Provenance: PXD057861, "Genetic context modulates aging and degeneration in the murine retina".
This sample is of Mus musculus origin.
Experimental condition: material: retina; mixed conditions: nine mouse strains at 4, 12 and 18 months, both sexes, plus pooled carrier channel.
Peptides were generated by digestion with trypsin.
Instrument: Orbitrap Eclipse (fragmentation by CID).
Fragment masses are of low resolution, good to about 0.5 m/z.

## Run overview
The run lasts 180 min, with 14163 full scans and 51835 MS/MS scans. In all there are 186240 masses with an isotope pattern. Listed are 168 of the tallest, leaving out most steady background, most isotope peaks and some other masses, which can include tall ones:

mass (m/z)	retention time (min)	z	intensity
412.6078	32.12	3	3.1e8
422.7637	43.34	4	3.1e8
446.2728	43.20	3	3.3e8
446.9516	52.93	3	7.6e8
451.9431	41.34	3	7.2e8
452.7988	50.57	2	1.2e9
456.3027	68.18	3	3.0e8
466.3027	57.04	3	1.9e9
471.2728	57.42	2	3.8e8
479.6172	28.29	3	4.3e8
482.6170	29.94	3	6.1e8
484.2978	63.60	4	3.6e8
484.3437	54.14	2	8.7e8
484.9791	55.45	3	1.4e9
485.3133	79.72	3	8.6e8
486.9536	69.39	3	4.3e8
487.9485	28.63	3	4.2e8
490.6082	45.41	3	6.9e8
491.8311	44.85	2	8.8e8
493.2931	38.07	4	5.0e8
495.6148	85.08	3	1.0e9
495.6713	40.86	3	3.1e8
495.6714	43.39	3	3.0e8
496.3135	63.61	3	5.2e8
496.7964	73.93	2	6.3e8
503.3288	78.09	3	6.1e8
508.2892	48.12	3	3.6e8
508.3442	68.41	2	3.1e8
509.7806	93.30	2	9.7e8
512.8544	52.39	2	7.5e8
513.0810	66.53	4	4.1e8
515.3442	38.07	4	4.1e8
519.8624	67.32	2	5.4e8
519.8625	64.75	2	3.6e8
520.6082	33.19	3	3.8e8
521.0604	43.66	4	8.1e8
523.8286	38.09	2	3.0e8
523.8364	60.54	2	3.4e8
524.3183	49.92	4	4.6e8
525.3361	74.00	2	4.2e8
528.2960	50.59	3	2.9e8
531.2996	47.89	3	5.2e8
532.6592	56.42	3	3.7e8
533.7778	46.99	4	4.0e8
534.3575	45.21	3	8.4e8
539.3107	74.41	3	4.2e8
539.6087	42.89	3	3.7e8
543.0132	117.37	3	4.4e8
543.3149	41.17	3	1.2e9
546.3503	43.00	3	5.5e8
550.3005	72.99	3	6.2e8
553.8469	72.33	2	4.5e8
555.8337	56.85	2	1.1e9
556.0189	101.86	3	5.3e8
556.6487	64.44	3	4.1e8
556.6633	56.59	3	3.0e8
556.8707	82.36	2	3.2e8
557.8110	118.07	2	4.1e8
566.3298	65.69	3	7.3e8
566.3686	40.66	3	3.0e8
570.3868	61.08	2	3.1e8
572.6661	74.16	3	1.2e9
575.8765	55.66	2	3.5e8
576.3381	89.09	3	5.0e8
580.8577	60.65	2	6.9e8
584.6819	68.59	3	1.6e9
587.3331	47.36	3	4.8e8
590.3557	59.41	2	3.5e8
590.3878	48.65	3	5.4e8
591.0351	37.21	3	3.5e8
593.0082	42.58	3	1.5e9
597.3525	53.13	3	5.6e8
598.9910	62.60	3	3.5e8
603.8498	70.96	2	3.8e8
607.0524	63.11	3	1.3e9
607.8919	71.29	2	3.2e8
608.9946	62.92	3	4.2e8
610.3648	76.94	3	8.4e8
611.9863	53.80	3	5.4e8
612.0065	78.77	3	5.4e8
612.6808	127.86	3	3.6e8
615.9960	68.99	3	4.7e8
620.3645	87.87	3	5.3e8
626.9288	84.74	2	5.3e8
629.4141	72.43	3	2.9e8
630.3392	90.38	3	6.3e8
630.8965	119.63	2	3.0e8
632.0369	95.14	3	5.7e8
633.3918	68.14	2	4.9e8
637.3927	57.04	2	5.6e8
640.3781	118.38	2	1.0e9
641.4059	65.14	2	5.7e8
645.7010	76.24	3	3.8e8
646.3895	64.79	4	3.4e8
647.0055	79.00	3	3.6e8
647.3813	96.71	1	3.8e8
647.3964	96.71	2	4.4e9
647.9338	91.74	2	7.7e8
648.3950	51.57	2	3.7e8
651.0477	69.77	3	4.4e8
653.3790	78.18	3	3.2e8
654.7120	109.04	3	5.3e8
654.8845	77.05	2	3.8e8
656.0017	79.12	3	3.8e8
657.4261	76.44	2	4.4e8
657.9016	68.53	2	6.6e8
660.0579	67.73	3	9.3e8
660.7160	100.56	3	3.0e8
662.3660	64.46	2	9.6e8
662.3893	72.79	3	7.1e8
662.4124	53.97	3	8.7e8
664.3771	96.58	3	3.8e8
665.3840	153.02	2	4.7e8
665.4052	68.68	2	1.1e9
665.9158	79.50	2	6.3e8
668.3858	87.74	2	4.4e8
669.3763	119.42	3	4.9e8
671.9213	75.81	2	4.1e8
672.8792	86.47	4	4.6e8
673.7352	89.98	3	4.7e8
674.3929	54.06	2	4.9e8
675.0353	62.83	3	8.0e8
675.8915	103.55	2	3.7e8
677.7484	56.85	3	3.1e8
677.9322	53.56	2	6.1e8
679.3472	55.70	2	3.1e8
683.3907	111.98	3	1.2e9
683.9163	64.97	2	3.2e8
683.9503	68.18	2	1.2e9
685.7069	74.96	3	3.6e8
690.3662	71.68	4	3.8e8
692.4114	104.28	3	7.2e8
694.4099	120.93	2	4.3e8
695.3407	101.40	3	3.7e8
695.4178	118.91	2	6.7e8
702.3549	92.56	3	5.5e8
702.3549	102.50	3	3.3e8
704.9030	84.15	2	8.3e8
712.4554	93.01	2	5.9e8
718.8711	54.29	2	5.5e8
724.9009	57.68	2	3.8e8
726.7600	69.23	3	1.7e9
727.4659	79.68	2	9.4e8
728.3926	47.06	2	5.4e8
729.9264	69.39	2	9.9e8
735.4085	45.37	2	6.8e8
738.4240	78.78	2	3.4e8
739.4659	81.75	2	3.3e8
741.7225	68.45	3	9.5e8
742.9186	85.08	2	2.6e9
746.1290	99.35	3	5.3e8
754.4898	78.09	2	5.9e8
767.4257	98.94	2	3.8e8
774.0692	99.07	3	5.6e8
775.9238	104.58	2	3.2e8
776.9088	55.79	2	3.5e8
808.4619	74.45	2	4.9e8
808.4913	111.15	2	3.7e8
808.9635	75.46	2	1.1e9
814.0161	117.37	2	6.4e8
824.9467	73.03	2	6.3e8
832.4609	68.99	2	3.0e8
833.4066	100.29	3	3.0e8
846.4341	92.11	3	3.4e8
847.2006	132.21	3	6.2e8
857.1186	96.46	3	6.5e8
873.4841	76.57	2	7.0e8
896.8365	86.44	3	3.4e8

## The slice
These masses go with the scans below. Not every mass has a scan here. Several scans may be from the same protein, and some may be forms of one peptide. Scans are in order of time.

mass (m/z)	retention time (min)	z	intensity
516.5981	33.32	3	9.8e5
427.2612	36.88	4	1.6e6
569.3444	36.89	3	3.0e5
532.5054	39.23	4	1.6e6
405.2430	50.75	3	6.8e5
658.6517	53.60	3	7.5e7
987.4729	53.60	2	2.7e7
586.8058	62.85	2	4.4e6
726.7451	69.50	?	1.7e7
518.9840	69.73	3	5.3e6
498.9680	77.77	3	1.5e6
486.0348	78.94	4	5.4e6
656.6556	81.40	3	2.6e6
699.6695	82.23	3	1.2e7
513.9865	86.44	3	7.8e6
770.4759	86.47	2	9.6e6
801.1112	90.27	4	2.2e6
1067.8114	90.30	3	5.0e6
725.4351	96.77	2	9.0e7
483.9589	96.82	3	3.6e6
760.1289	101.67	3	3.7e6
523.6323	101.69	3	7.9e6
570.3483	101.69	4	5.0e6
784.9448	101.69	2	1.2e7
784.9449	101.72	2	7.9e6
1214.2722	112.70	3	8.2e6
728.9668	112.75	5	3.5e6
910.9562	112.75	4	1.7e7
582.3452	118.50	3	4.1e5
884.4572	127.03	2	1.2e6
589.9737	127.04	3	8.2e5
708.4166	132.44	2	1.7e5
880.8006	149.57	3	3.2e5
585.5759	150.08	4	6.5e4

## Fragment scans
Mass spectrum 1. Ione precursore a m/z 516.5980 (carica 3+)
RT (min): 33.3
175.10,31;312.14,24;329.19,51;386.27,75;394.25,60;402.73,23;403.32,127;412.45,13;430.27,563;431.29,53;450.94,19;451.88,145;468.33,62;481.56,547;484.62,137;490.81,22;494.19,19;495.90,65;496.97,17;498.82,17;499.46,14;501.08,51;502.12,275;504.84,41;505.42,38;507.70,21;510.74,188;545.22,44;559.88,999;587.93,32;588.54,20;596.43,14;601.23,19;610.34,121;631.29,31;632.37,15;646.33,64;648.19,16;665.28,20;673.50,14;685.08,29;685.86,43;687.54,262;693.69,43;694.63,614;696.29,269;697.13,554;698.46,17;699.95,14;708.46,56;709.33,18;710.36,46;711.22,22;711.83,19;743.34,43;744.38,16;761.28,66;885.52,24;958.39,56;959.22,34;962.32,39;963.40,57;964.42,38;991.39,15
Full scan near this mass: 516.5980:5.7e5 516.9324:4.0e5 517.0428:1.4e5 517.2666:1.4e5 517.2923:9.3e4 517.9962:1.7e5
Explained peaks: 559.88 -> b6^2+; 430.27 -> y4; 502.12 -> b5^2+; 687.54 -> b9^2+; 510.74 -> prec-18^3+; 451.88 -> b4^2+; 610.34 -> b7^2+; 761.28 -> y7; 646.33 -> y6; 468.33 -> b1; 394.25 -> b3^2+; 431.29 -> y4 13C; 329.19 -> y3; 545.22 -> y5; 743.34 -> y7-18; 631.29 -> b2; 175.10 -> y1; 885.52 -> b4-17; 312.14 -> y3-17; 744.38 -> y7-18 13C; 632.37 -> b2 13C
Top candidate: (+304.21)-YYRDTDTPGR - 0.99

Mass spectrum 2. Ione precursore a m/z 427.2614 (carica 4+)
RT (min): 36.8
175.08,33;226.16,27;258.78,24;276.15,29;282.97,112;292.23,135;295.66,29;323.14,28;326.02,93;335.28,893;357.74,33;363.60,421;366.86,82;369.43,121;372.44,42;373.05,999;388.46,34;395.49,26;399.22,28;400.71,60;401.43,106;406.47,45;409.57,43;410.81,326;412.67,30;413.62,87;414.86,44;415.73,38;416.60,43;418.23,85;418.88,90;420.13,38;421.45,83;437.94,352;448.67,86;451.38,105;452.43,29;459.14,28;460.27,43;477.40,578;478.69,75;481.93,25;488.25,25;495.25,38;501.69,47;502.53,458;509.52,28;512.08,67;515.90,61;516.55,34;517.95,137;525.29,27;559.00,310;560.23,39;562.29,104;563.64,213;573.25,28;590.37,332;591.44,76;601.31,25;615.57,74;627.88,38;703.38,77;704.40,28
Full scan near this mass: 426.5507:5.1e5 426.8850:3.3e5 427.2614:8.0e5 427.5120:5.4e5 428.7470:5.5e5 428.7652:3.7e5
Explained peaks: 373.05 -> b4^3+; 477.40 -> y4; 502.53 -> b3^2+; 437.94 -> b2^2+; 590.37 -> y5; 410.81 -> b5^3+; 559.00 -> b4^2+; 369.43 -> b1^2+; 591.44 -> y5 13C; 276.15 -> y2
Top candidate: (+304.21)-K(+304.21)HELLNSTR - 0.99

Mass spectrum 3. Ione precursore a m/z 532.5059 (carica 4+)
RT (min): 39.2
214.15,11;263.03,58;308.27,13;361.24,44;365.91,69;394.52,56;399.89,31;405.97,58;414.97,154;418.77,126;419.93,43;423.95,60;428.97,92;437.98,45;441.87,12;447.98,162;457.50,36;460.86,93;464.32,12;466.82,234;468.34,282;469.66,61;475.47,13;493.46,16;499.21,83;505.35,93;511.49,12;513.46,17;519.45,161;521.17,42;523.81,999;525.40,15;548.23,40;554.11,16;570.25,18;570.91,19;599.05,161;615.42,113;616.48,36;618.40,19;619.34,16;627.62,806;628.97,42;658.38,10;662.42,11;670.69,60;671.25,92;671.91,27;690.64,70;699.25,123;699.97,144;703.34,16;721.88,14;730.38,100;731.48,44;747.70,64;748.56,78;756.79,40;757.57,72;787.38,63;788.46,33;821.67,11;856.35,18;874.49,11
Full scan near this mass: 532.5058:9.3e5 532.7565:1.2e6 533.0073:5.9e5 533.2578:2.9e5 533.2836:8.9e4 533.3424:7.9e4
Explained peaks: 627.62 -> y11^2+; 468.34 -> b1; 466.82 -> y13^3+; 599.05 -> y10^2+; 418.77 -> y11^3+; 699.25 -> y13^2+; 615.42 -> b2; 730.38 -> b3; 671.25 -> y12^2+; 787.38 -> b4; 731.48 -> b3 13C; 756.79 -> y14^2+; 616.48 -> b2 13C; 788.46 -> b4 13C
Top candidate: (+304.21)-YFDGSGGNNHAVEHYR - 0.99

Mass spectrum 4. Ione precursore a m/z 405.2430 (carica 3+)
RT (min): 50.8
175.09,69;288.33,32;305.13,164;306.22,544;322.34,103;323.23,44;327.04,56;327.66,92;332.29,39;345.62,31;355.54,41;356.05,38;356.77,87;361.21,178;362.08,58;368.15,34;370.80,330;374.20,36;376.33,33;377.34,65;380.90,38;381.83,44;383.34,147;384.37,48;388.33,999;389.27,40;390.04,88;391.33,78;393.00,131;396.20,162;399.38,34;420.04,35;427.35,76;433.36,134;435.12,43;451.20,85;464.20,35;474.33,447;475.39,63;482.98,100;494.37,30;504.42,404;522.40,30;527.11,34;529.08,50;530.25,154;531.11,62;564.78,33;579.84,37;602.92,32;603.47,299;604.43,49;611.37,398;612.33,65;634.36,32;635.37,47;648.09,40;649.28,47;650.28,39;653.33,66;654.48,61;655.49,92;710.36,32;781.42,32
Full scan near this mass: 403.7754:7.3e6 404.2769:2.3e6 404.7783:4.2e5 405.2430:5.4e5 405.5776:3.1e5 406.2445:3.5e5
Explained peaks: 306.22 -> y4^2+; 474.33 -> y3; 504.42 -> b2; 611.37 -> y4; 370.80 -> b4^2+; 603.47 -> b3; 361.21 -> y2; 433.36 -> b1; 391.33 -> y6^2+; 427.35 -> b5^2+; 175.09 -> y1; 612.33 -> y4 13C; 475.39 -> y3 13C; 362.08 -> y2 13C; 604.43 -> b3 13C; 781.42 -> y6; 710.36 -> y5
Top candidate: (+304.21)-QAVHLWR - 0.98

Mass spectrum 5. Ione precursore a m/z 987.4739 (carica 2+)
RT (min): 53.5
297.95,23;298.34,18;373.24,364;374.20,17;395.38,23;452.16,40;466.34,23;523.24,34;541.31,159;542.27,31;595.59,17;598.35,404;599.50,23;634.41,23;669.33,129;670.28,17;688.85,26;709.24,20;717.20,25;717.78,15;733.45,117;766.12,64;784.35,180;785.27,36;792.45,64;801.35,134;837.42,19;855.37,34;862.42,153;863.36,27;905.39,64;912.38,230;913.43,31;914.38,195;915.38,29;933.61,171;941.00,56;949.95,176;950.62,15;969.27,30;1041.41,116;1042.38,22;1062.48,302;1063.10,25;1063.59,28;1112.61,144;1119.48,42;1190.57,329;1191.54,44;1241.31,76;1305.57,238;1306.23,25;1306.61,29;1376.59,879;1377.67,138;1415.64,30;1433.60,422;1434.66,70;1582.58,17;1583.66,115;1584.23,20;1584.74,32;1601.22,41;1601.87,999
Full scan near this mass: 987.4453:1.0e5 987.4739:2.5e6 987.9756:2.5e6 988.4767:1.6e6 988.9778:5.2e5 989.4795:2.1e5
Explained peaks: 1601.87 -> b14; 1376.59 -> b11; 1433.60 -> b12; 598.35 -> y7; 373.24 -> y4; 1190.57 -> b9; 1062.48 -> b7; 1305.57 -> b10; 912.38 -> y11; 784.35 -> y9; 933.61 -> b6; 541.31 -> y6; 862.42 -> b5; 1112.61 -> y13; 1377.67 -> b11 13C; 669.33 -> y8; 733.45 -> b4; 1041.41 -> y12; 1583.66 -> b14-18; 1434.66 -> b12 13C; 905.39 -> a6; 1191.54 -> b9 13C; 1119.48 -> b8; 785.27 -> y9 13C; 855.37 -> y10; 523.24 -> y6-18; 542.27 -> y6 13C; 913.43 -> y11 13C; 1415.64 -> b12-18; 863.36 -> b5 13C; 634.41 -> b3; 599.50 -> y7 13C; 1042.38 -> y12 13C; 837.42 -> y10-18; 670.28 -> y8 13C; 374.20 -> y4 13C
Top candidate: (+304.21)-SNQVEAEGADAGPAPEAG - 0.99

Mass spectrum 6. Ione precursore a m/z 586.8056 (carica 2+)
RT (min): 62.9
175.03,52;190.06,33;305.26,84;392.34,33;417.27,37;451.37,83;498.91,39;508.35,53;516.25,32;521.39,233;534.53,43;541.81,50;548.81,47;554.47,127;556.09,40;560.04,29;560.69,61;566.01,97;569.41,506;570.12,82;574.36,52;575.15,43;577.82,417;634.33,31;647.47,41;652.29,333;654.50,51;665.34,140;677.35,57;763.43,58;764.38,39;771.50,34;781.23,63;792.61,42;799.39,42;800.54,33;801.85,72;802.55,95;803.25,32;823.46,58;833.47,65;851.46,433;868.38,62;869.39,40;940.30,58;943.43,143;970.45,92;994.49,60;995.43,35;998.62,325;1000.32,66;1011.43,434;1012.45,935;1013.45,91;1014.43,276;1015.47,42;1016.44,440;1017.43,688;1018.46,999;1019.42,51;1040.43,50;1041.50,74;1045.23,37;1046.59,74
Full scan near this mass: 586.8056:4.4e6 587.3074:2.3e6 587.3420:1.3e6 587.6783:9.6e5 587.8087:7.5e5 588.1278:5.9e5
Explained peaks: 851.46 -> b5; 577.82 -> prec-18^2+; 652.29 -> y5; 998.62 -> b6; 521.39 -> b2; 665.34 -> b4; 970.45 -> a6; 305.26 -> y2-17; 833.47 -> b5-18; 781.23 -> y6; 823.46 -> a5; 763.43 -> y6-18; 508.35 -> y3; 175.03 -> y1; 647.47 -> b4-18; 392.34 -> b1; 634.33 -> y5-18
Top candidate: (+304.21)-SEGSWFR - 0.99

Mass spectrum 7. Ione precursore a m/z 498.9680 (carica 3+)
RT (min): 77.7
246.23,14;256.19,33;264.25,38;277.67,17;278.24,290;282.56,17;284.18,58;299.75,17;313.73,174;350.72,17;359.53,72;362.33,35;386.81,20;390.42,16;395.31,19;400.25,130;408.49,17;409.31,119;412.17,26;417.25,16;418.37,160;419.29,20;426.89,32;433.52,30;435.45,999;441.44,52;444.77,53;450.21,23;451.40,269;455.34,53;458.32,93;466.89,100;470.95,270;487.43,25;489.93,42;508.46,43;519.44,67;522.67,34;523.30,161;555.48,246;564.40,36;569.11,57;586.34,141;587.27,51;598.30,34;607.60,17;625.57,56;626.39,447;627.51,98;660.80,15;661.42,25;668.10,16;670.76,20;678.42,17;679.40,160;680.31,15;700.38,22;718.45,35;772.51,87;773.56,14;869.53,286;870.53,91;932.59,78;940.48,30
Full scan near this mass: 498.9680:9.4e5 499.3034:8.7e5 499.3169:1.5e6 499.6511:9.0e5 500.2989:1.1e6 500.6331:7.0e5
Explained peaks: 435.45 -> y7^2+; 626.39 -> b3; 278.24 -> b2^2+; 869.53 -> y7; 470.95 -> y8^2+; 555.48 -> b2; 313.73 -> b3^2+; 418.37 -> b1; 586.34 -> y5; 627.51 -> b3 13C; 458.32 -> y4; 870.53 -> y7 13C; 772.51 -> y6; 519.44 -> b6^2+; 569.11 -> b7^2+; 625.57 -> b8^2+; 455.34 -> b5^2+; 587.27 -> y5 13C; 362.33 -> b4^2+; 940.48 -> y8; 419.29 -> b1 13C; 773.56 -> y6 13C
Top candidate: (+304.21)-IHAPWQVLAR - 0.99

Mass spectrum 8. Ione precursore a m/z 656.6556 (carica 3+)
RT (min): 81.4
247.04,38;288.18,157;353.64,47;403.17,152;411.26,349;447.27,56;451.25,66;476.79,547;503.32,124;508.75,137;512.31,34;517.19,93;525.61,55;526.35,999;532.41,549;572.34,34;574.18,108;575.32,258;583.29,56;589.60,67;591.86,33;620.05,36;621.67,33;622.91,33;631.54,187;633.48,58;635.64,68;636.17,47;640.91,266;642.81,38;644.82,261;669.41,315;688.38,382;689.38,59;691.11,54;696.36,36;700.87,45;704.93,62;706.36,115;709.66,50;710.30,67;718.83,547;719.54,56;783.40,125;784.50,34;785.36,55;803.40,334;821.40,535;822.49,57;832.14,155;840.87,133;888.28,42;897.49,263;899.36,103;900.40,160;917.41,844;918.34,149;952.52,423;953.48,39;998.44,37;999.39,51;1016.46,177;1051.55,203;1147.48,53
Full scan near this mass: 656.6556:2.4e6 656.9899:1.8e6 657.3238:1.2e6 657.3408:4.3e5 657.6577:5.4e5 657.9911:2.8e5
Explained peaks: 526.35 -> b7^2+; 917.41 -> y8; 532.41 -> y4; 476.79 -> b6^2+; 718.83 -> b11^2+; 821.40 -> b5; 952.52 -> b6; 688.38 -> y6; 411.26 -> b5^2+; 803.40 -> y7; 669.41 -> b10^2+; 640.91 -> b9^2+; 897.49 -> b14^2+; 575.32 -> b3; 1051.55 -> b7; 1016.46 -> y9; 900.40 -> y8-17; 288.18 -> y2; 832.14 -> b13-18^2+; 403.17 -> y3; 918.34 -> y8 13C; 508.75 -> y9^2+; 840.87 -> b13^2+; 783.40 -> b12^2+; 706.36 -> b4; 574.18 -> y10^2+ or b8-18^2+; 517.19 -> b7-18^2+; 822.49 -> b5 13C; 447.27 -> b2; 583.29 -> b8^2+; 785.36 -> y7-18; 953.48 -> b6 13C; 998.44 -> y9-18
Top candidate: (+304.21)-AAQMDMVNDGVEDLR - 0.99

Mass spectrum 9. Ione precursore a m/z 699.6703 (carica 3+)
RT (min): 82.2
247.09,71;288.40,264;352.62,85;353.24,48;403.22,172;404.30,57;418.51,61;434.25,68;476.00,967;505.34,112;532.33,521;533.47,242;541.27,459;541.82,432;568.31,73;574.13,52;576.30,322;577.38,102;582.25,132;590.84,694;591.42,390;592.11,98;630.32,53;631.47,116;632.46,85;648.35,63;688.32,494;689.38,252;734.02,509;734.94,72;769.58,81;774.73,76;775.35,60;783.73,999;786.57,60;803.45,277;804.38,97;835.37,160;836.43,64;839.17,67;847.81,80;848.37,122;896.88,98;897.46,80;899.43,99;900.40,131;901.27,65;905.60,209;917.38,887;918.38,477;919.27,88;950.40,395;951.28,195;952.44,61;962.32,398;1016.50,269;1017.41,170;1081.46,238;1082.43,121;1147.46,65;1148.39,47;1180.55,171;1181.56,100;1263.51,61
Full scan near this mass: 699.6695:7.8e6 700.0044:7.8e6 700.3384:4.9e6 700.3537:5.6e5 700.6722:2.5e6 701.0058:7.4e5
Relative to scan 8, the neutral mass is about 129.04 Da heavier. Recurring here: that scan's y3, y4, y6, y7, y8 and y9. Moved by the same mass, divided by the ion's charge: that scan's b2 to 576.30 (b3 here), b4 to 835.37 (b5 here), b5 to 950.40 (b6 here), b6 to 1081.46 (b7 here), b6^2+ to 541.27 (b7^2+ here).
Explained peaks: 783.73 -> b12^2+; 917.38 -> y8; 590.84 -> b8^2+; 532.33 -> y4; 734.02 -> b11^2+; 688.32 -> y6; 918.38 -> y8 13C; 541.27 -> b7^2+; 962.32 -> b15^2+; 950.40 -> b6; 576.30 -> b3; 803.45 -> y7; 1016.50 -> y9; 689.38 -> y6 13C; 533.47 -> y4 13C; 1081.46 -> b7; 905.60 -> b14^2+; 951.28 -> b6 13C; 403.22 -> y3; 1180.55 -> b8; 1017.41 -> y9 13C; 835.37 -> b5; 900.40 -> y8-17; 848.37 -> b13^2+; 1082.43 -> b7 13C; 631.47 -> y5; 505.34 -> b2; 577.38 -> b3 13C; 1181.56 -> b8 13C; 899.43 -> y8-18; 896.88 -> b14-18^2+ or b14-17^2+; 804.38 -> y7 13C; 434.25 -> b1; 1147.46 -> y10; 901.27 -> y8-17 13C; 836.43 -> b5 13C; 404.30 -> y3 13C; 574.13 -> y10^2+; 1148.39 -> y10 13C
Top candidate: (+304.21)-EAAQMDMVNDGVEDLR - 0.99

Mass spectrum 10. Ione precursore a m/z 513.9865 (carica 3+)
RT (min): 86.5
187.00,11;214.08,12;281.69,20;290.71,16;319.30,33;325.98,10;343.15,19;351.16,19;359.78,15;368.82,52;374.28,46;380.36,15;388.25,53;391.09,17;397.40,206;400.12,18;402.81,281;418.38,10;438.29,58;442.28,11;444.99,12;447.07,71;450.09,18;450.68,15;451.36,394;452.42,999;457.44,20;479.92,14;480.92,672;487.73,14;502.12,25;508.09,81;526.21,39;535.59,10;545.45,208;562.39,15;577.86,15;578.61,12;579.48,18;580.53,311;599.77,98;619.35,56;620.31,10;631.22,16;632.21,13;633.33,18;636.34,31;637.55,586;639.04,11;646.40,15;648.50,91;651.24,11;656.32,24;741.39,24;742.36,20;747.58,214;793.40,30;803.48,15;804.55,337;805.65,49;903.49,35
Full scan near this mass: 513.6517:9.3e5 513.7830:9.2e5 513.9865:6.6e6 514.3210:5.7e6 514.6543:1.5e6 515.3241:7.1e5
Explained peaks: 452.42 -> b6^2+; 480.92 -> b7^2+; 637.55 -> y3; 451.36 -> y1; 804.55 -> b5; 580.53 -> y2; 402.81 -> b5^2+; 747.58 -> b4; 545.45 -> b8^2+; 397.40 -> y5^2+; 648.50 -> b3; 508.09 -> prec-18^3+; 447.07 -> y6^2+; 619.35 -> y3-18; 368.82 -> y4^2+; 805.65 -> b5 13C; 374.28 -> b4^2+; 903.49 -> b6; 319.30 -> y3^2+; 793.40 -> y5; 620.31 -> y3-18 13C
Top candidate: (+304.21)-VMIVGVGEK(+304.21) - 0.99

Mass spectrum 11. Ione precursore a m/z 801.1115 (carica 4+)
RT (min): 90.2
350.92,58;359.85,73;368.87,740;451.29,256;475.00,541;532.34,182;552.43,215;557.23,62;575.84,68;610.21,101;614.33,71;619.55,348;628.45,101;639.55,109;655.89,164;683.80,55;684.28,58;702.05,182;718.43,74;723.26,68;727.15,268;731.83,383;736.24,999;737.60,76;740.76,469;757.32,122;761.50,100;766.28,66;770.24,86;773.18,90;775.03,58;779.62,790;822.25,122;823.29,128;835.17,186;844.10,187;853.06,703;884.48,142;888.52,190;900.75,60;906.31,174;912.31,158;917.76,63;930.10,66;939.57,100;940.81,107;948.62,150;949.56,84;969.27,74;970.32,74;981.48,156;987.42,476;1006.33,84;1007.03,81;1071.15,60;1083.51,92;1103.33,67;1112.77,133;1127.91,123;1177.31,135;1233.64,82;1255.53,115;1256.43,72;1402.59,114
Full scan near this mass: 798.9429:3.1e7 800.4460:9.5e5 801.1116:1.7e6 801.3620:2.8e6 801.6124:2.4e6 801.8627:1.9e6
Explained peaks: 736.24 -> y4 or y10^2+; 779.62 -> y11^2+; 368.87 -> y4^2+; 853.06 -> y12^2+; 475.00 -> y6^2+; 451.29 -> y1; 552.43 -> y2; 888.52 -> y13^2+; 655.89 -> y9^2+; 948.62 -> y6; 823.29 -> b16^2+; 1127.91 -> b21^2+; 639.55 -> y3; 949.56 -> y6 13C; 1233.64 -> b23^2+; 718.43 -> y4-18; 575.84 -> y8^2+; 723.26 -> b7; 930.10 -> y14-18^2+
Top candidate: (+42.01)-AEPQPASSGLTDETAFSC(+57.02)C(+57.02)SDPDPSTK(+304.21) - 0.90

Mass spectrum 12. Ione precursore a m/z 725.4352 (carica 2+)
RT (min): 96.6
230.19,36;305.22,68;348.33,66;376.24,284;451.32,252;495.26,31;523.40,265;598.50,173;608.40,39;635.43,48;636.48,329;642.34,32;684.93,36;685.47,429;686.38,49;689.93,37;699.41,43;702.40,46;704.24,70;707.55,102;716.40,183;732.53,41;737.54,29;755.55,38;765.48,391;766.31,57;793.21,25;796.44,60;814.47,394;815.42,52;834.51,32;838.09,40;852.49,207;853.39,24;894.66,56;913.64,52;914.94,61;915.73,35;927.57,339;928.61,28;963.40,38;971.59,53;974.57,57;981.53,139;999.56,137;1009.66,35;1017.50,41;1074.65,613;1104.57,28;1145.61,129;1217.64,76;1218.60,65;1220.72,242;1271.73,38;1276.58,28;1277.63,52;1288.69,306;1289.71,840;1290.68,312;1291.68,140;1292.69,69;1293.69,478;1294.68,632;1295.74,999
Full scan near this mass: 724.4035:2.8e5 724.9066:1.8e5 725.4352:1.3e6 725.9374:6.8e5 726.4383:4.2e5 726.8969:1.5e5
Explained peaks: 1074.65 -> y6; 685.47 -> y3; 814.47 -> y4; 765.48 -> b4; 927.57 -> y5; 636.48 -> b3; 376.24 -> b1; 523.40 -> b2; 451.32 -> y1; 852.49 -> b5; 716.40 -> prec-18^2+; 598.50 -> y2; 981.53 -> b6-18; 999.56 -> b6; 348.33 -> a1; 796.44 -> y4-18; 766.31 -> b4 13C; 971.59 -> a6; 815.42 -> y4 13C; 686.38 -> y3 13C; 608.40 -> a3; 834.51 -> b5-18; 495.26 -> a2; 737.54 -> a4; 928.61 -> y5 13C; 853.39 -> b5 13C
Top candidate: (+304.21)-AFLESFK(+304.21) - 0.99

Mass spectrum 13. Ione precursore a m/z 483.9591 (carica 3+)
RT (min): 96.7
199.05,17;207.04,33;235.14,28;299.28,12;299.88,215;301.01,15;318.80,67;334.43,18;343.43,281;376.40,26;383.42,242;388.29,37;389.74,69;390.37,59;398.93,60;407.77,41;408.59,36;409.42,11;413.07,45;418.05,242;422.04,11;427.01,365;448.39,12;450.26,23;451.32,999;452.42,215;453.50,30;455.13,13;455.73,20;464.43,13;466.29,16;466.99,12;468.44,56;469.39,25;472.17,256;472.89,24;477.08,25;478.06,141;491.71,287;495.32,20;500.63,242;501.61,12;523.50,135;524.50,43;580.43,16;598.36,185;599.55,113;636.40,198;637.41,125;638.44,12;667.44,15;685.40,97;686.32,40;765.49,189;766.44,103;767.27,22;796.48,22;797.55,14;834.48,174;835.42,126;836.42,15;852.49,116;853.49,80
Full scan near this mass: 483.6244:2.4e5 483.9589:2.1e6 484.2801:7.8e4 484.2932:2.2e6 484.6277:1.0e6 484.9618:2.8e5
Same neutral mass as scan 12, in a different charge state and at about the same time. The peaks in common include that scan's b1, b3, b4, b5, y1, y2 and y3.
Explained peaks: 451.32 -> y1; 427.01 -> b5^2+; 343.43 -> y3^2+; 383.42 -> b4^2+; 500.63 -> b6^2+; 452.42 -> y1 13C; 299.88 -> y2^2+; 636.40 -> b3; 765.49 -> b4; 598.36 -> y2; 834.48 -> b5-18; 478.06 -> prec-18^3+; 852.49 -> b5; 766.44 -> b4 13C; 685.40 -> y3; 853.49 -> b5 13C; 407.77 -> y4^2+; 686.32 -> y3 13C; 376.40 -> b1; 796.48 -> y4-18; 797.55 -> y4-18 13C
Top candidate: (+304.21)-AFLESFK(+304.21) - 0.99

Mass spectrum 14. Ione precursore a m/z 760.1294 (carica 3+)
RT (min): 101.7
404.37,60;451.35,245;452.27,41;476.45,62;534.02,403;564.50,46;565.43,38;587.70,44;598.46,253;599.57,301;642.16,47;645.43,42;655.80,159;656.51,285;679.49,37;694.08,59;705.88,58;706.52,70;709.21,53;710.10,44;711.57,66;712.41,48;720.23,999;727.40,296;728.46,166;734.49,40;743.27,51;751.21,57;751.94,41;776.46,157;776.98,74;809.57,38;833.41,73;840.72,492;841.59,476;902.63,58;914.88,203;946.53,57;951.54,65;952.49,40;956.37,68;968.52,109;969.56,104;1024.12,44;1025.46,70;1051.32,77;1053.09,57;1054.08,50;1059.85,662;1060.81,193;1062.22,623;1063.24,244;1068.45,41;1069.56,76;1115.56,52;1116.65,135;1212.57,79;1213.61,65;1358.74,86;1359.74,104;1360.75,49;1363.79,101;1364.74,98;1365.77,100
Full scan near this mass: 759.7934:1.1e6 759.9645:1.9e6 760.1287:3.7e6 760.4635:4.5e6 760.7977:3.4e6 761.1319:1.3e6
Explained peaks: 720.23 -> b7^2+; 840.72 -> y4; 534.02 -> b4^2+; 599.57 -> b5^2+; 727.40 -> y3; 598.46 -> y2; 451.35 -> y1; 914.88 -> b10^2+; 728.46 -> y3 13C; 776.46 -> b8^2+; 968.52 -> y5; 1212.57 -> y7; 1213.61 -> y7 13C; 452.27 -> y1 13C
Top candidate: (+304.21)-K(+304.21)TIDMLQIEFK(+304.21) - 0.99

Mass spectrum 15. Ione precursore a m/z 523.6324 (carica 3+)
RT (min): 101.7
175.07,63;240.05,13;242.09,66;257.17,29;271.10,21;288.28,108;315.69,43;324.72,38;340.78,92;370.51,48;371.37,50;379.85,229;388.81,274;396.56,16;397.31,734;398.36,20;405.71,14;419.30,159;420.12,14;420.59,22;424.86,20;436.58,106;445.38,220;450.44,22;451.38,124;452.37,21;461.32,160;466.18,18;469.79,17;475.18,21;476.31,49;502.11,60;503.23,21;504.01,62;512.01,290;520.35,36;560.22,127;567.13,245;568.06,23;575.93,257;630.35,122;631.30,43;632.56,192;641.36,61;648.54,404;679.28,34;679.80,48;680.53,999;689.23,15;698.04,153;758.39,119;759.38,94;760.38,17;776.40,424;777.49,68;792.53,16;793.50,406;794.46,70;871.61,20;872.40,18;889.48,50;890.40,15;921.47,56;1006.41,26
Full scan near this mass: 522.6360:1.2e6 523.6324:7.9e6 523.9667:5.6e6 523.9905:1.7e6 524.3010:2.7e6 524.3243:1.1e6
Explained peaks: 680.53 -> b3; 397.31 -> b4^2+; 776.40 -> y6; 793.50 -> b4; 648.54 -> y5; 388.81 -> y6^2+; 379.85 -> y6-18^2+; 445.38 -> y7^2+; 632.56 -> b8-18^2+; 461.32 -> b5^2+; 419.30 -> y3; 698.04 -> b9^2+; 630.35 -> y5-18; 758.39 -> y6-18; 288.28 -> y2; 436.58 -> y7-18^2+; 340.78 -> b3^2+; 794.46 -> b4 13C; 777.49 -> y6 13C; 175.07 -> y1; 641.36 -> b8^2+; 921.47 -> b5; 889.48 -> y7; 631.30 -> y5-18 13C; 324.72 -> y5^2+; 520.35 -> y4; 890.40 -> y7 13C; 420.12 -> y3 13C
Top candidate: (+304.21)-DFLLQQTMLR - 0.99

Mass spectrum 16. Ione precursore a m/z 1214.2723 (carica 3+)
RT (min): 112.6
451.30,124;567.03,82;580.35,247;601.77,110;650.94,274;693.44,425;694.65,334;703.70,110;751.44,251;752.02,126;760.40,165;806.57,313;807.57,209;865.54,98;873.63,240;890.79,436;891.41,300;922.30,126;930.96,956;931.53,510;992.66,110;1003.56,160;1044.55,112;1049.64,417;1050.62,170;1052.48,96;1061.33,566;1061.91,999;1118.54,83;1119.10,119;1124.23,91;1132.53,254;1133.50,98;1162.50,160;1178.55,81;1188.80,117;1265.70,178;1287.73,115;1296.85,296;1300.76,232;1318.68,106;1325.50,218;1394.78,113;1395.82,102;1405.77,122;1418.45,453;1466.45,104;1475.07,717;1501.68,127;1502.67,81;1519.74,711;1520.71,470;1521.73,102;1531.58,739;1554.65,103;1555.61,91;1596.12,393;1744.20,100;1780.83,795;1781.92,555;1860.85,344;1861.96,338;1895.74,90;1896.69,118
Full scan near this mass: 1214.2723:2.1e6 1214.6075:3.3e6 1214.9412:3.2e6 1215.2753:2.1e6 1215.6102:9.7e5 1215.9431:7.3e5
Explained peaks: 1061.91 -> y15^2+; 930.96 -> b14^2+; 1780.83 -> y12; 1531.58 -> b24^2+; 1475.07 -> b23^2+; 1519.74 -> b11; 1781.92 -> y12 13C; 1520.71 -> b11 13C; 1418.45 -> b22^2+; 890.79 -> y12^2+ or b5; 693.44 -> y3; 1049.64 -> y6; 1596.12 -> b25^2+; 1860.85 -> b14; 1861.96 -> b14 13C; 806.57 -> y4; 1296.85 -> b20^2+; 1132.53 -> b7; 580.35 -> y2; 873.63 -> b13^2+; 1300.76 -> b9-18; 1325.50 -> b21^2+; 807.57 -> y4 13C; 1265.70 -> y8; 1050.62 -> y6 13C; 760.40 -> b11^2+; 1003.56 -> b6; 1162.50 -> y17^2+; 1501.68 -> b11-18; 922.30 -> b14-18^2+ or b14-17^2+; 451.30 -> y1; 1405.77 -> b10; 1896.69 -> y13 13C; 1188.80 -> b18^2+; 1287.73 -> b20-18^2+; 1394.78 -> y9; 703.70 -> b10^2+; 992.66 -> y5; 1318.68 -> b9; 1554.65 -> y10; 1395.82 -> y9 13C; 1133.50 -> b7 13C; 1124.23 -> b17^2+; 1555.61 -> y10 13C; 1895.74 -> y13; 1118.54 -> y16^2+; 567.03 -> b7^2+; 1178.55 -> y7; 1502.67 -> b11-18 13C
Top candidate: (+304.21)-YLHTALESVSNPEDPEC(+57.02)ESEGWLLEK(+304.21) - 0.99

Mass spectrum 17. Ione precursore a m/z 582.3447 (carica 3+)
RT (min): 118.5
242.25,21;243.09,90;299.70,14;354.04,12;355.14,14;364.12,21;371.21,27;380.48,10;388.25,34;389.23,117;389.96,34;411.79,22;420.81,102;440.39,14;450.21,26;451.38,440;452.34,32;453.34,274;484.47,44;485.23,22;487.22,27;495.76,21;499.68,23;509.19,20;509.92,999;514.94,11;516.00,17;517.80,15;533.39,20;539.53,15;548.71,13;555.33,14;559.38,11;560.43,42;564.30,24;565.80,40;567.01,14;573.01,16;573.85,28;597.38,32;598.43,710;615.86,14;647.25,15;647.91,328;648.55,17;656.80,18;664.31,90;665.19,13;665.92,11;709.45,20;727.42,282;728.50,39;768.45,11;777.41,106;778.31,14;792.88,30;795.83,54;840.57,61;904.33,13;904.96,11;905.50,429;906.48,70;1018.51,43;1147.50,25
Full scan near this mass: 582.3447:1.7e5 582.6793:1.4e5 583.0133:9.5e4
Against scan 14, the neutral mass is about 533.35 Da lighter. Shared peaks include that scan's y1, y2, y3 and y4. Moved by the same mass, divided by the ion's charge: that scan's b7^2+ to 453.34 (b5^2+ here), b8^2+ to 509.92 (b6^2+ here), b10^2+ to 647.91 (b8^2+ here).
Explained peaks: 509.92 -> b6^2+; 598.43 -> y2; 451.38 -> y1; 905.50 -> b5; 647.91 -> b8^2+; 727.42 -> y3; 453.34 -> b5^2+; 389.23 -> b4^2+; 777.41 -> b4; 420.81 -> y4^2+; 664.31 -> b3 or y8^2+; 906.48 -> b5 13C; 840.57 -> y4; 1018.51 -> b6; 728.50 -> y3 13C; 452.34 -> y1 13C; 1147.50 -> b7; 411.79 -> y4-18^2+; 533.39 -> b2; 709.45 -> y3-18; 778.31 -> b4 13C
Top candidate: (+304.21)-IDMLQIEFK(+304.21) - 0.99

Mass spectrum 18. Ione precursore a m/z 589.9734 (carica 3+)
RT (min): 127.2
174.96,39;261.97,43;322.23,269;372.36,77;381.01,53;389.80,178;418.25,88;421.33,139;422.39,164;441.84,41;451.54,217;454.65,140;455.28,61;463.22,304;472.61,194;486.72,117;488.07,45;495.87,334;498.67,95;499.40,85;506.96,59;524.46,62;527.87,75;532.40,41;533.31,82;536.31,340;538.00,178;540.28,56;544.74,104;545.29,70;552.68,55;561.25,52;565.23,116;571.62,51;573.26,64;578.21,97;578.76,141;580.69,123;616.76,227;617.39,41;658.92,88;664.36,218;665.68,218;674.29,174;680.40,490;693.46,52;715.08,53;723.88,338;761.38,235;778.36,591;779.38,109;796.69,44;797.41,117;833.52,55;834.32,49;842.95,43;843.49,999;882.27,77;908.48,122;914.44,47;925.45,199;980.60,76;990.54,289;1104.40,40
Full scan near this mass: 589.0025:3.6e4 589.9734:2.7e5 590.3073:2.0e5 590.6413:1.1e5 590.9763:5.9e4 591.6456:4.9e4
Explained peaks: 843.49 -> b4; 778.36 -> y6; 680.40 -> b3; 536.31 -> y4; 723.88 -> b9^2+; 495.87 -> b5^2+; 463.22 -> y7^2+; 990.54 -> b5; 322.23 -> y2; 761.38 -> y6-17; 616.76 -> b7^2+; 664.36 -> y5; 925.45 -> y7; 389.80 -> y6^2+; 674.29 -> b8^2+; 422.39 -> b4^2+; 421.33 -> y3; 908.48 -> y7-17; 797.41 -> b10^2+; 779.38 -> y6 13C; 544.74 -> y8^2+; 418.25 -> b1
Top candidate: (+304.21)-LFDYFNQDVFR - 0.99

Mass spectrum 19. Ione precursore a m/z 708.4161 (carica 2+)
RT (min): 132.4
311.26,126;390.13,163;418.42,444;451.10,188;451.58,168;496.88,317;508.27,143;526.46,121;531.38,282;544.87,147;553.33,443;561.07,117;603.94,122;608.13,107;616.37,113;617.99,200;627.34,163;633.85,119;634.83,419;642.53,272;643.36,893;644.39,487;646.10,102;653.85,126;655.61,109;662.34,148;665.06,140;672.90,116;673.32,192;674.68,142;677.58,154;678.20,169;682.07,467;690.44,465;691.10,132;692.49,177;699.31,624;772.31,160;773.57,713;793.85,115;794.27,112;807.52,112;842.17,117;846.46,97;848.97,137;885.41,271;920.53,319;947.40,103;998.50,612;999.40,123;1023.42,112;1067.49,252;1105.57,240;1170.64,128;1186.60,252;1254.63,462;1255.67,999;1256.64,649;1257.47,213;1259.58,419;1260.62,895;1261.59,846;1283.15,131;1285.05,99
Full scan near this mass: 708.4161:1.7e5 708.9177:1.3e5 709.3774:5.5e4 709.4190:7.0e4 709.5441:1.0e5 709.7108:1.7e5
Explained peaks: 643.36 -> y5; 773.57 -> b4; 699.31 -> prec-18^2+; 998.50 -> y8; 418.42 -> b1; 920.53 -> b5; 531.38 -> b2; 885.41 -> y7; 1067.49 -> b6; 390.13 -> a1; 772.31 -> y6; 999.40 -> y8 13C; 616.37 -> a3
Top candidate: (+304.21)-LILEFFSSR - 0.99

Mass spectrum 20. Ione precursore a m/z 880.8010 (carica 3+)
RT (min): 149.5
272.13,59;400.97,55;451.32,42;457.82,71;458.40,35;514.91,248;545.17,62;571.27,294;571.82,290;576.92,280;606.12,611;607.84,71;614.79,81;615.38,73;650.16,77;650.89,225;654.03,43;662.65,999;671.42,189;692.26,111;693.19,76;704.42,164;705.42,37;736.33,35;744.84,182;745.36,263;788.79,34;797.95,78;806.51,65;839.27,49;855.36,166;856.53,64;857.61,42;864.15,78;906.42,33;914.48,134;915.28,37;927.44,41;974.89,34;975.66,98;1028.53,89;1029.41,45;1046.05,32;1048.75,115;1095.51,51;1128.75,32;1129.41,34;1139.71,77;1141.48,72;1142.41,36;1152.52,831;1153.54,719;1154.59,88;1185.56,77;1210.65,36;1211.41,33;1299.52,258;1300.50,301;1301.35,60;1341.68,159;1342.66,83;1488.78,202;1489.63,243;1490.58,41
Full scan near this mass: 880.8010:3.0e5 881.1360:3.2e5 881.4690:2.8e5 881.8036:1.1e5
Explained peaks: 662.65 -> b10-18^2+; 1152.52 -> y9; 1153.54 -> y9 13C; 571.27 -> b8^2+; 576.92 -> y9^2+; 745.36 -> b11^2+; 1299.52 -> y10; 514.91 -> b7^2+; 1488.78 -> b11; 671.42 -> b10^2+; 855.36 -> y6; 704.42 -> b4; 1341.68 -> b10; 914.48 -> b6; 1048.75 -> b16^2+; 692.26 -> y5; 1028.53 -> b7; 1342.66 -> b10 13C; 614.79 -> b9^2+; 864.15 -> y14^2+; 797.95 -> y13-18^2+; 1141.48 -> b8; 856.53 -> y6 13C; 545.17 -> y4; 272.13 -> y2; 1029.41 -> b7 13C; 705.42 -> b4 13C; 1142.41 -> b8 13C; 1210.65 -> b9-18; 974.89 -> b15^2+; 1128.75 -> b17^2+
Top candidate: (+304.21)-LDGNPINLSLFPEAYFC(+57.02)LPR - 0.99

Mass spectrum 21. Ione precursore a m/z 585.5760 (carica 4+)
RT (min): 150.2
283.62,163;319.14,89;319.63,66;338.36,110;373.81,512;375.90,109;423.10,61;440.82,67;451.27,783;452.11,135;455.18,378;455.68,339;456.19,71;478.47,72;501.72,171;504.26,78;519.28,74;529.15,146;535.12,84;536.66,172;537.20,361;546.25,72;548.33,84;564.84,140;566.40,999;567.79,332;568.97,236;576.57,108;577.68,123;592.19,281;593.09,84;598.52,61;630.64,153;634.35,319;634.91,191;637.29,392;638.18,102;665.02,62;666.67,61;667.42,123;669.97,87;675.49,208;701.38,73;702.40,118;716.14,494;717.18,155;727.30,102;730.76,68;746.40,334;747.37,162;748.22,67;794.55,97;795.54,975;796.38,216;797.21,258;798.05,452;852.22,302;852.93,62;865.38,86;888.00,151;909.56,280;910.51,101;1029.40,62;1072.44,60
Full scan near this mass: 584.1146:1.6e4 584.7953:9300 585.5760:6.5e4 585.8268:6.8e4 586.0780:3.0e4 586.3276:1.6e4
Explained peaks: 566.40 -> y2; 795.54 -> b10^2+; 451.27 -> y1; 716.14 -> y9^2+; 637.29 -> y3; 746.40 -> b4; 634.35 -> y8^2+; 852.22 -> b11^2+; 909.56 -> b5; 675.49 -> b3; 747.37 -> b4 13C; 452.11 -> y1 13C; 375.90 -> y4^2+; 638.18 -> y3 13C; 910.51 -> b5 13C; 548.33 -> y2-18; 504.26 -> y6^2+; 546.25 -> b2; 730.76 -> b9^2+; 1072.44 -> b6
Top candidate: (+304.21)-LQEAYYIFQELADK(+304.21) - 0.99

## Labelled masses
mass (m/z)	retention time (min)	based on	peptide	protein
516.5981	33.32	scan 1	(+304.21)-YYRDTDTPGR	Prph2
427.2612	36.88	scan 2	(+304.21)-K(+304.21)HELLNSTR	Gtf2i
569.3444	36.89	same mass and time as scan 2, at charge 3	(+304.21)-K(+304.21)HELLNSTR	Gtf2i
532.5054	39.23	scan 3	(+304.21)-YFDGSGGNNHAVEHYR	Usp5
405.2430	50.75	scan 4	(+304.21)-QAVHLWR	Nipsnap1 (or a close relative)
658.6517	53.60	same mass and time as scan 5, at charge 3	(+304.21)-SNQVEAEGADAGPAPEAG	Prph2
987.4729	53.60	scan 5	(+304.21)-SNQVEAEGADAGPAPEAG	Prph2
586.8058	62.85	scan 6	(+304.21)-SEGSWFR	Nipsnap1
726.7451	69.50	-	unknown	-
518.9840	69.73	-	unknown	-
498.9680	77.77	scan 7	(+304.21)-IHAPWQVLAR	Ano2
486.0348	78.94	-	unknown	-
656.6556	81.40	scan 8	(+304.21)-AAQMDMVNDGVEDLR	Gstp1
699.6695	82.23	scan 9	(+304.21)-EAAQMDMVNDGVEDLR	Gstp1
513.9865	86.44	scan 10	(+304.21)-VMIVGVGEK(+304.21)	Atp5f1c
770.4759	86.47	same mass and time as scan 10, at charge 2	(+304.21)-VMIVGVGEK(+304.21)	Atp5f1c
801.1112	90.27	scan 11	(+42.01)-AEPQPASSGLTDETAFSC(+57.02)C(+57.02)SDPDPSTK(+304.21)	Glo1
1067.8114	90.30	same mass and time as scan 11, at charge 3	(+42.01)-AEPQPASSGLTDETAFSC(+57.02)C(+57.02)SDPDPSTK(+304.21)	Glo1
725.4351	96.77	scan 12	(+304.21)-AFLESFK(+304.21)	Prph2
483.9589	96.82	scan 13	(+304.21)-AFLESFK(+304.21)	Prph2
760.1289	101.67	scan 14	(+304.21)-K(+304.21)TIDMLQIEFK(+304.21)	Prph2
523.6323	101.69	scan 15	(+304.21)-DFLLQQTMLR	Glo1
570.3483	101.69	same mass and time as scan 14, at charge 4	(+304.21)-K(+304.21)TIDMLQIEFK(+304.21)	Prph2
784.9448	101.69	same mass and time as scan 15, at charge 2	(+304.21)-DFLLQQTMLR	Glo1
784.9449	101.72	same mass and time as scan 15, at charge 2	(+304.21)-DFLLQQTMLR	Glo1
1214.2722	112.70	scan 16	(+304.21)-YLHTALESVSNPEDPEC(+57.02)ESEGWLLEK(+304.21)	Prph2
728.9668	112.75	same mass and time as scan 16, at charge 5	(+304.21)-YLHTALESVSNPEDPEC(+57.02)ESEGWLLEK(+304.21)	Prph2
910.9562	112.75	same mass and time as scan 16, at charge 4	(+304.21)-YLHTALESVSNPEDPEC(+57.02)ESEGWLLEK(+304.21)	Prph2
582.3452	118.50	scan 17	(+304.21)-IDMLQIEFK(+304.21)	Prph2
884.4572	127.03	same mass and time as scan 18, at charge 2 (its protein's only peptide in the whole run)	(+304.21)-LFDYFNQDVFR	Inpp5a (rests on one peptide)
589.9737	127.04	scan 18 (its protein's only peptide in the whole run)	(+304.21)-LFDYFNQDVFR	Inpp5a (rests on one peptide)
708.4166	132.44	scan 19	(+304.21)-LILEFFSSR	Anapc1
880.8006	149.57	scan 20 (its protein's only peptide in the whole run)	(+304.21)-LDGNPINLSLFPEAYFC(+57.02)LPR	Optc (rests on one peptide)
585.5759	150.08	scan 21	(+304.21)-LQEAYYIFQELADK(+304.21)	Cope

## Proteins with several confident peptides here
- Scans 1, 5, 12, 13, 14, 16 and 17: 6 peptides of Peripherin-2 (Prph2, P15499). These scans cover residues 140-149, 154-164, 285-310, 318-324 and 329-346 of its 346 residues.
- Scans 4 and 6: 2 peptides of Protein NipSnap homolog 1 (Nipsnap1, O55125). These scans cover residues 39-45 and 121-127 of its 284 residues. 1 of the peptides could also come from a close relative.
- Scans 8 and 9: 2 peptides of Glutathione S-transferase P 1 (Gstp1, P19157). These scans cover residues 86-101 of its 210 residues.
- Scans 11 and 15: 2 peptides of Lactoylglutathione lyase (Glo1, Q9CPU0). These scans cover residues 2-38 of its 184 residues.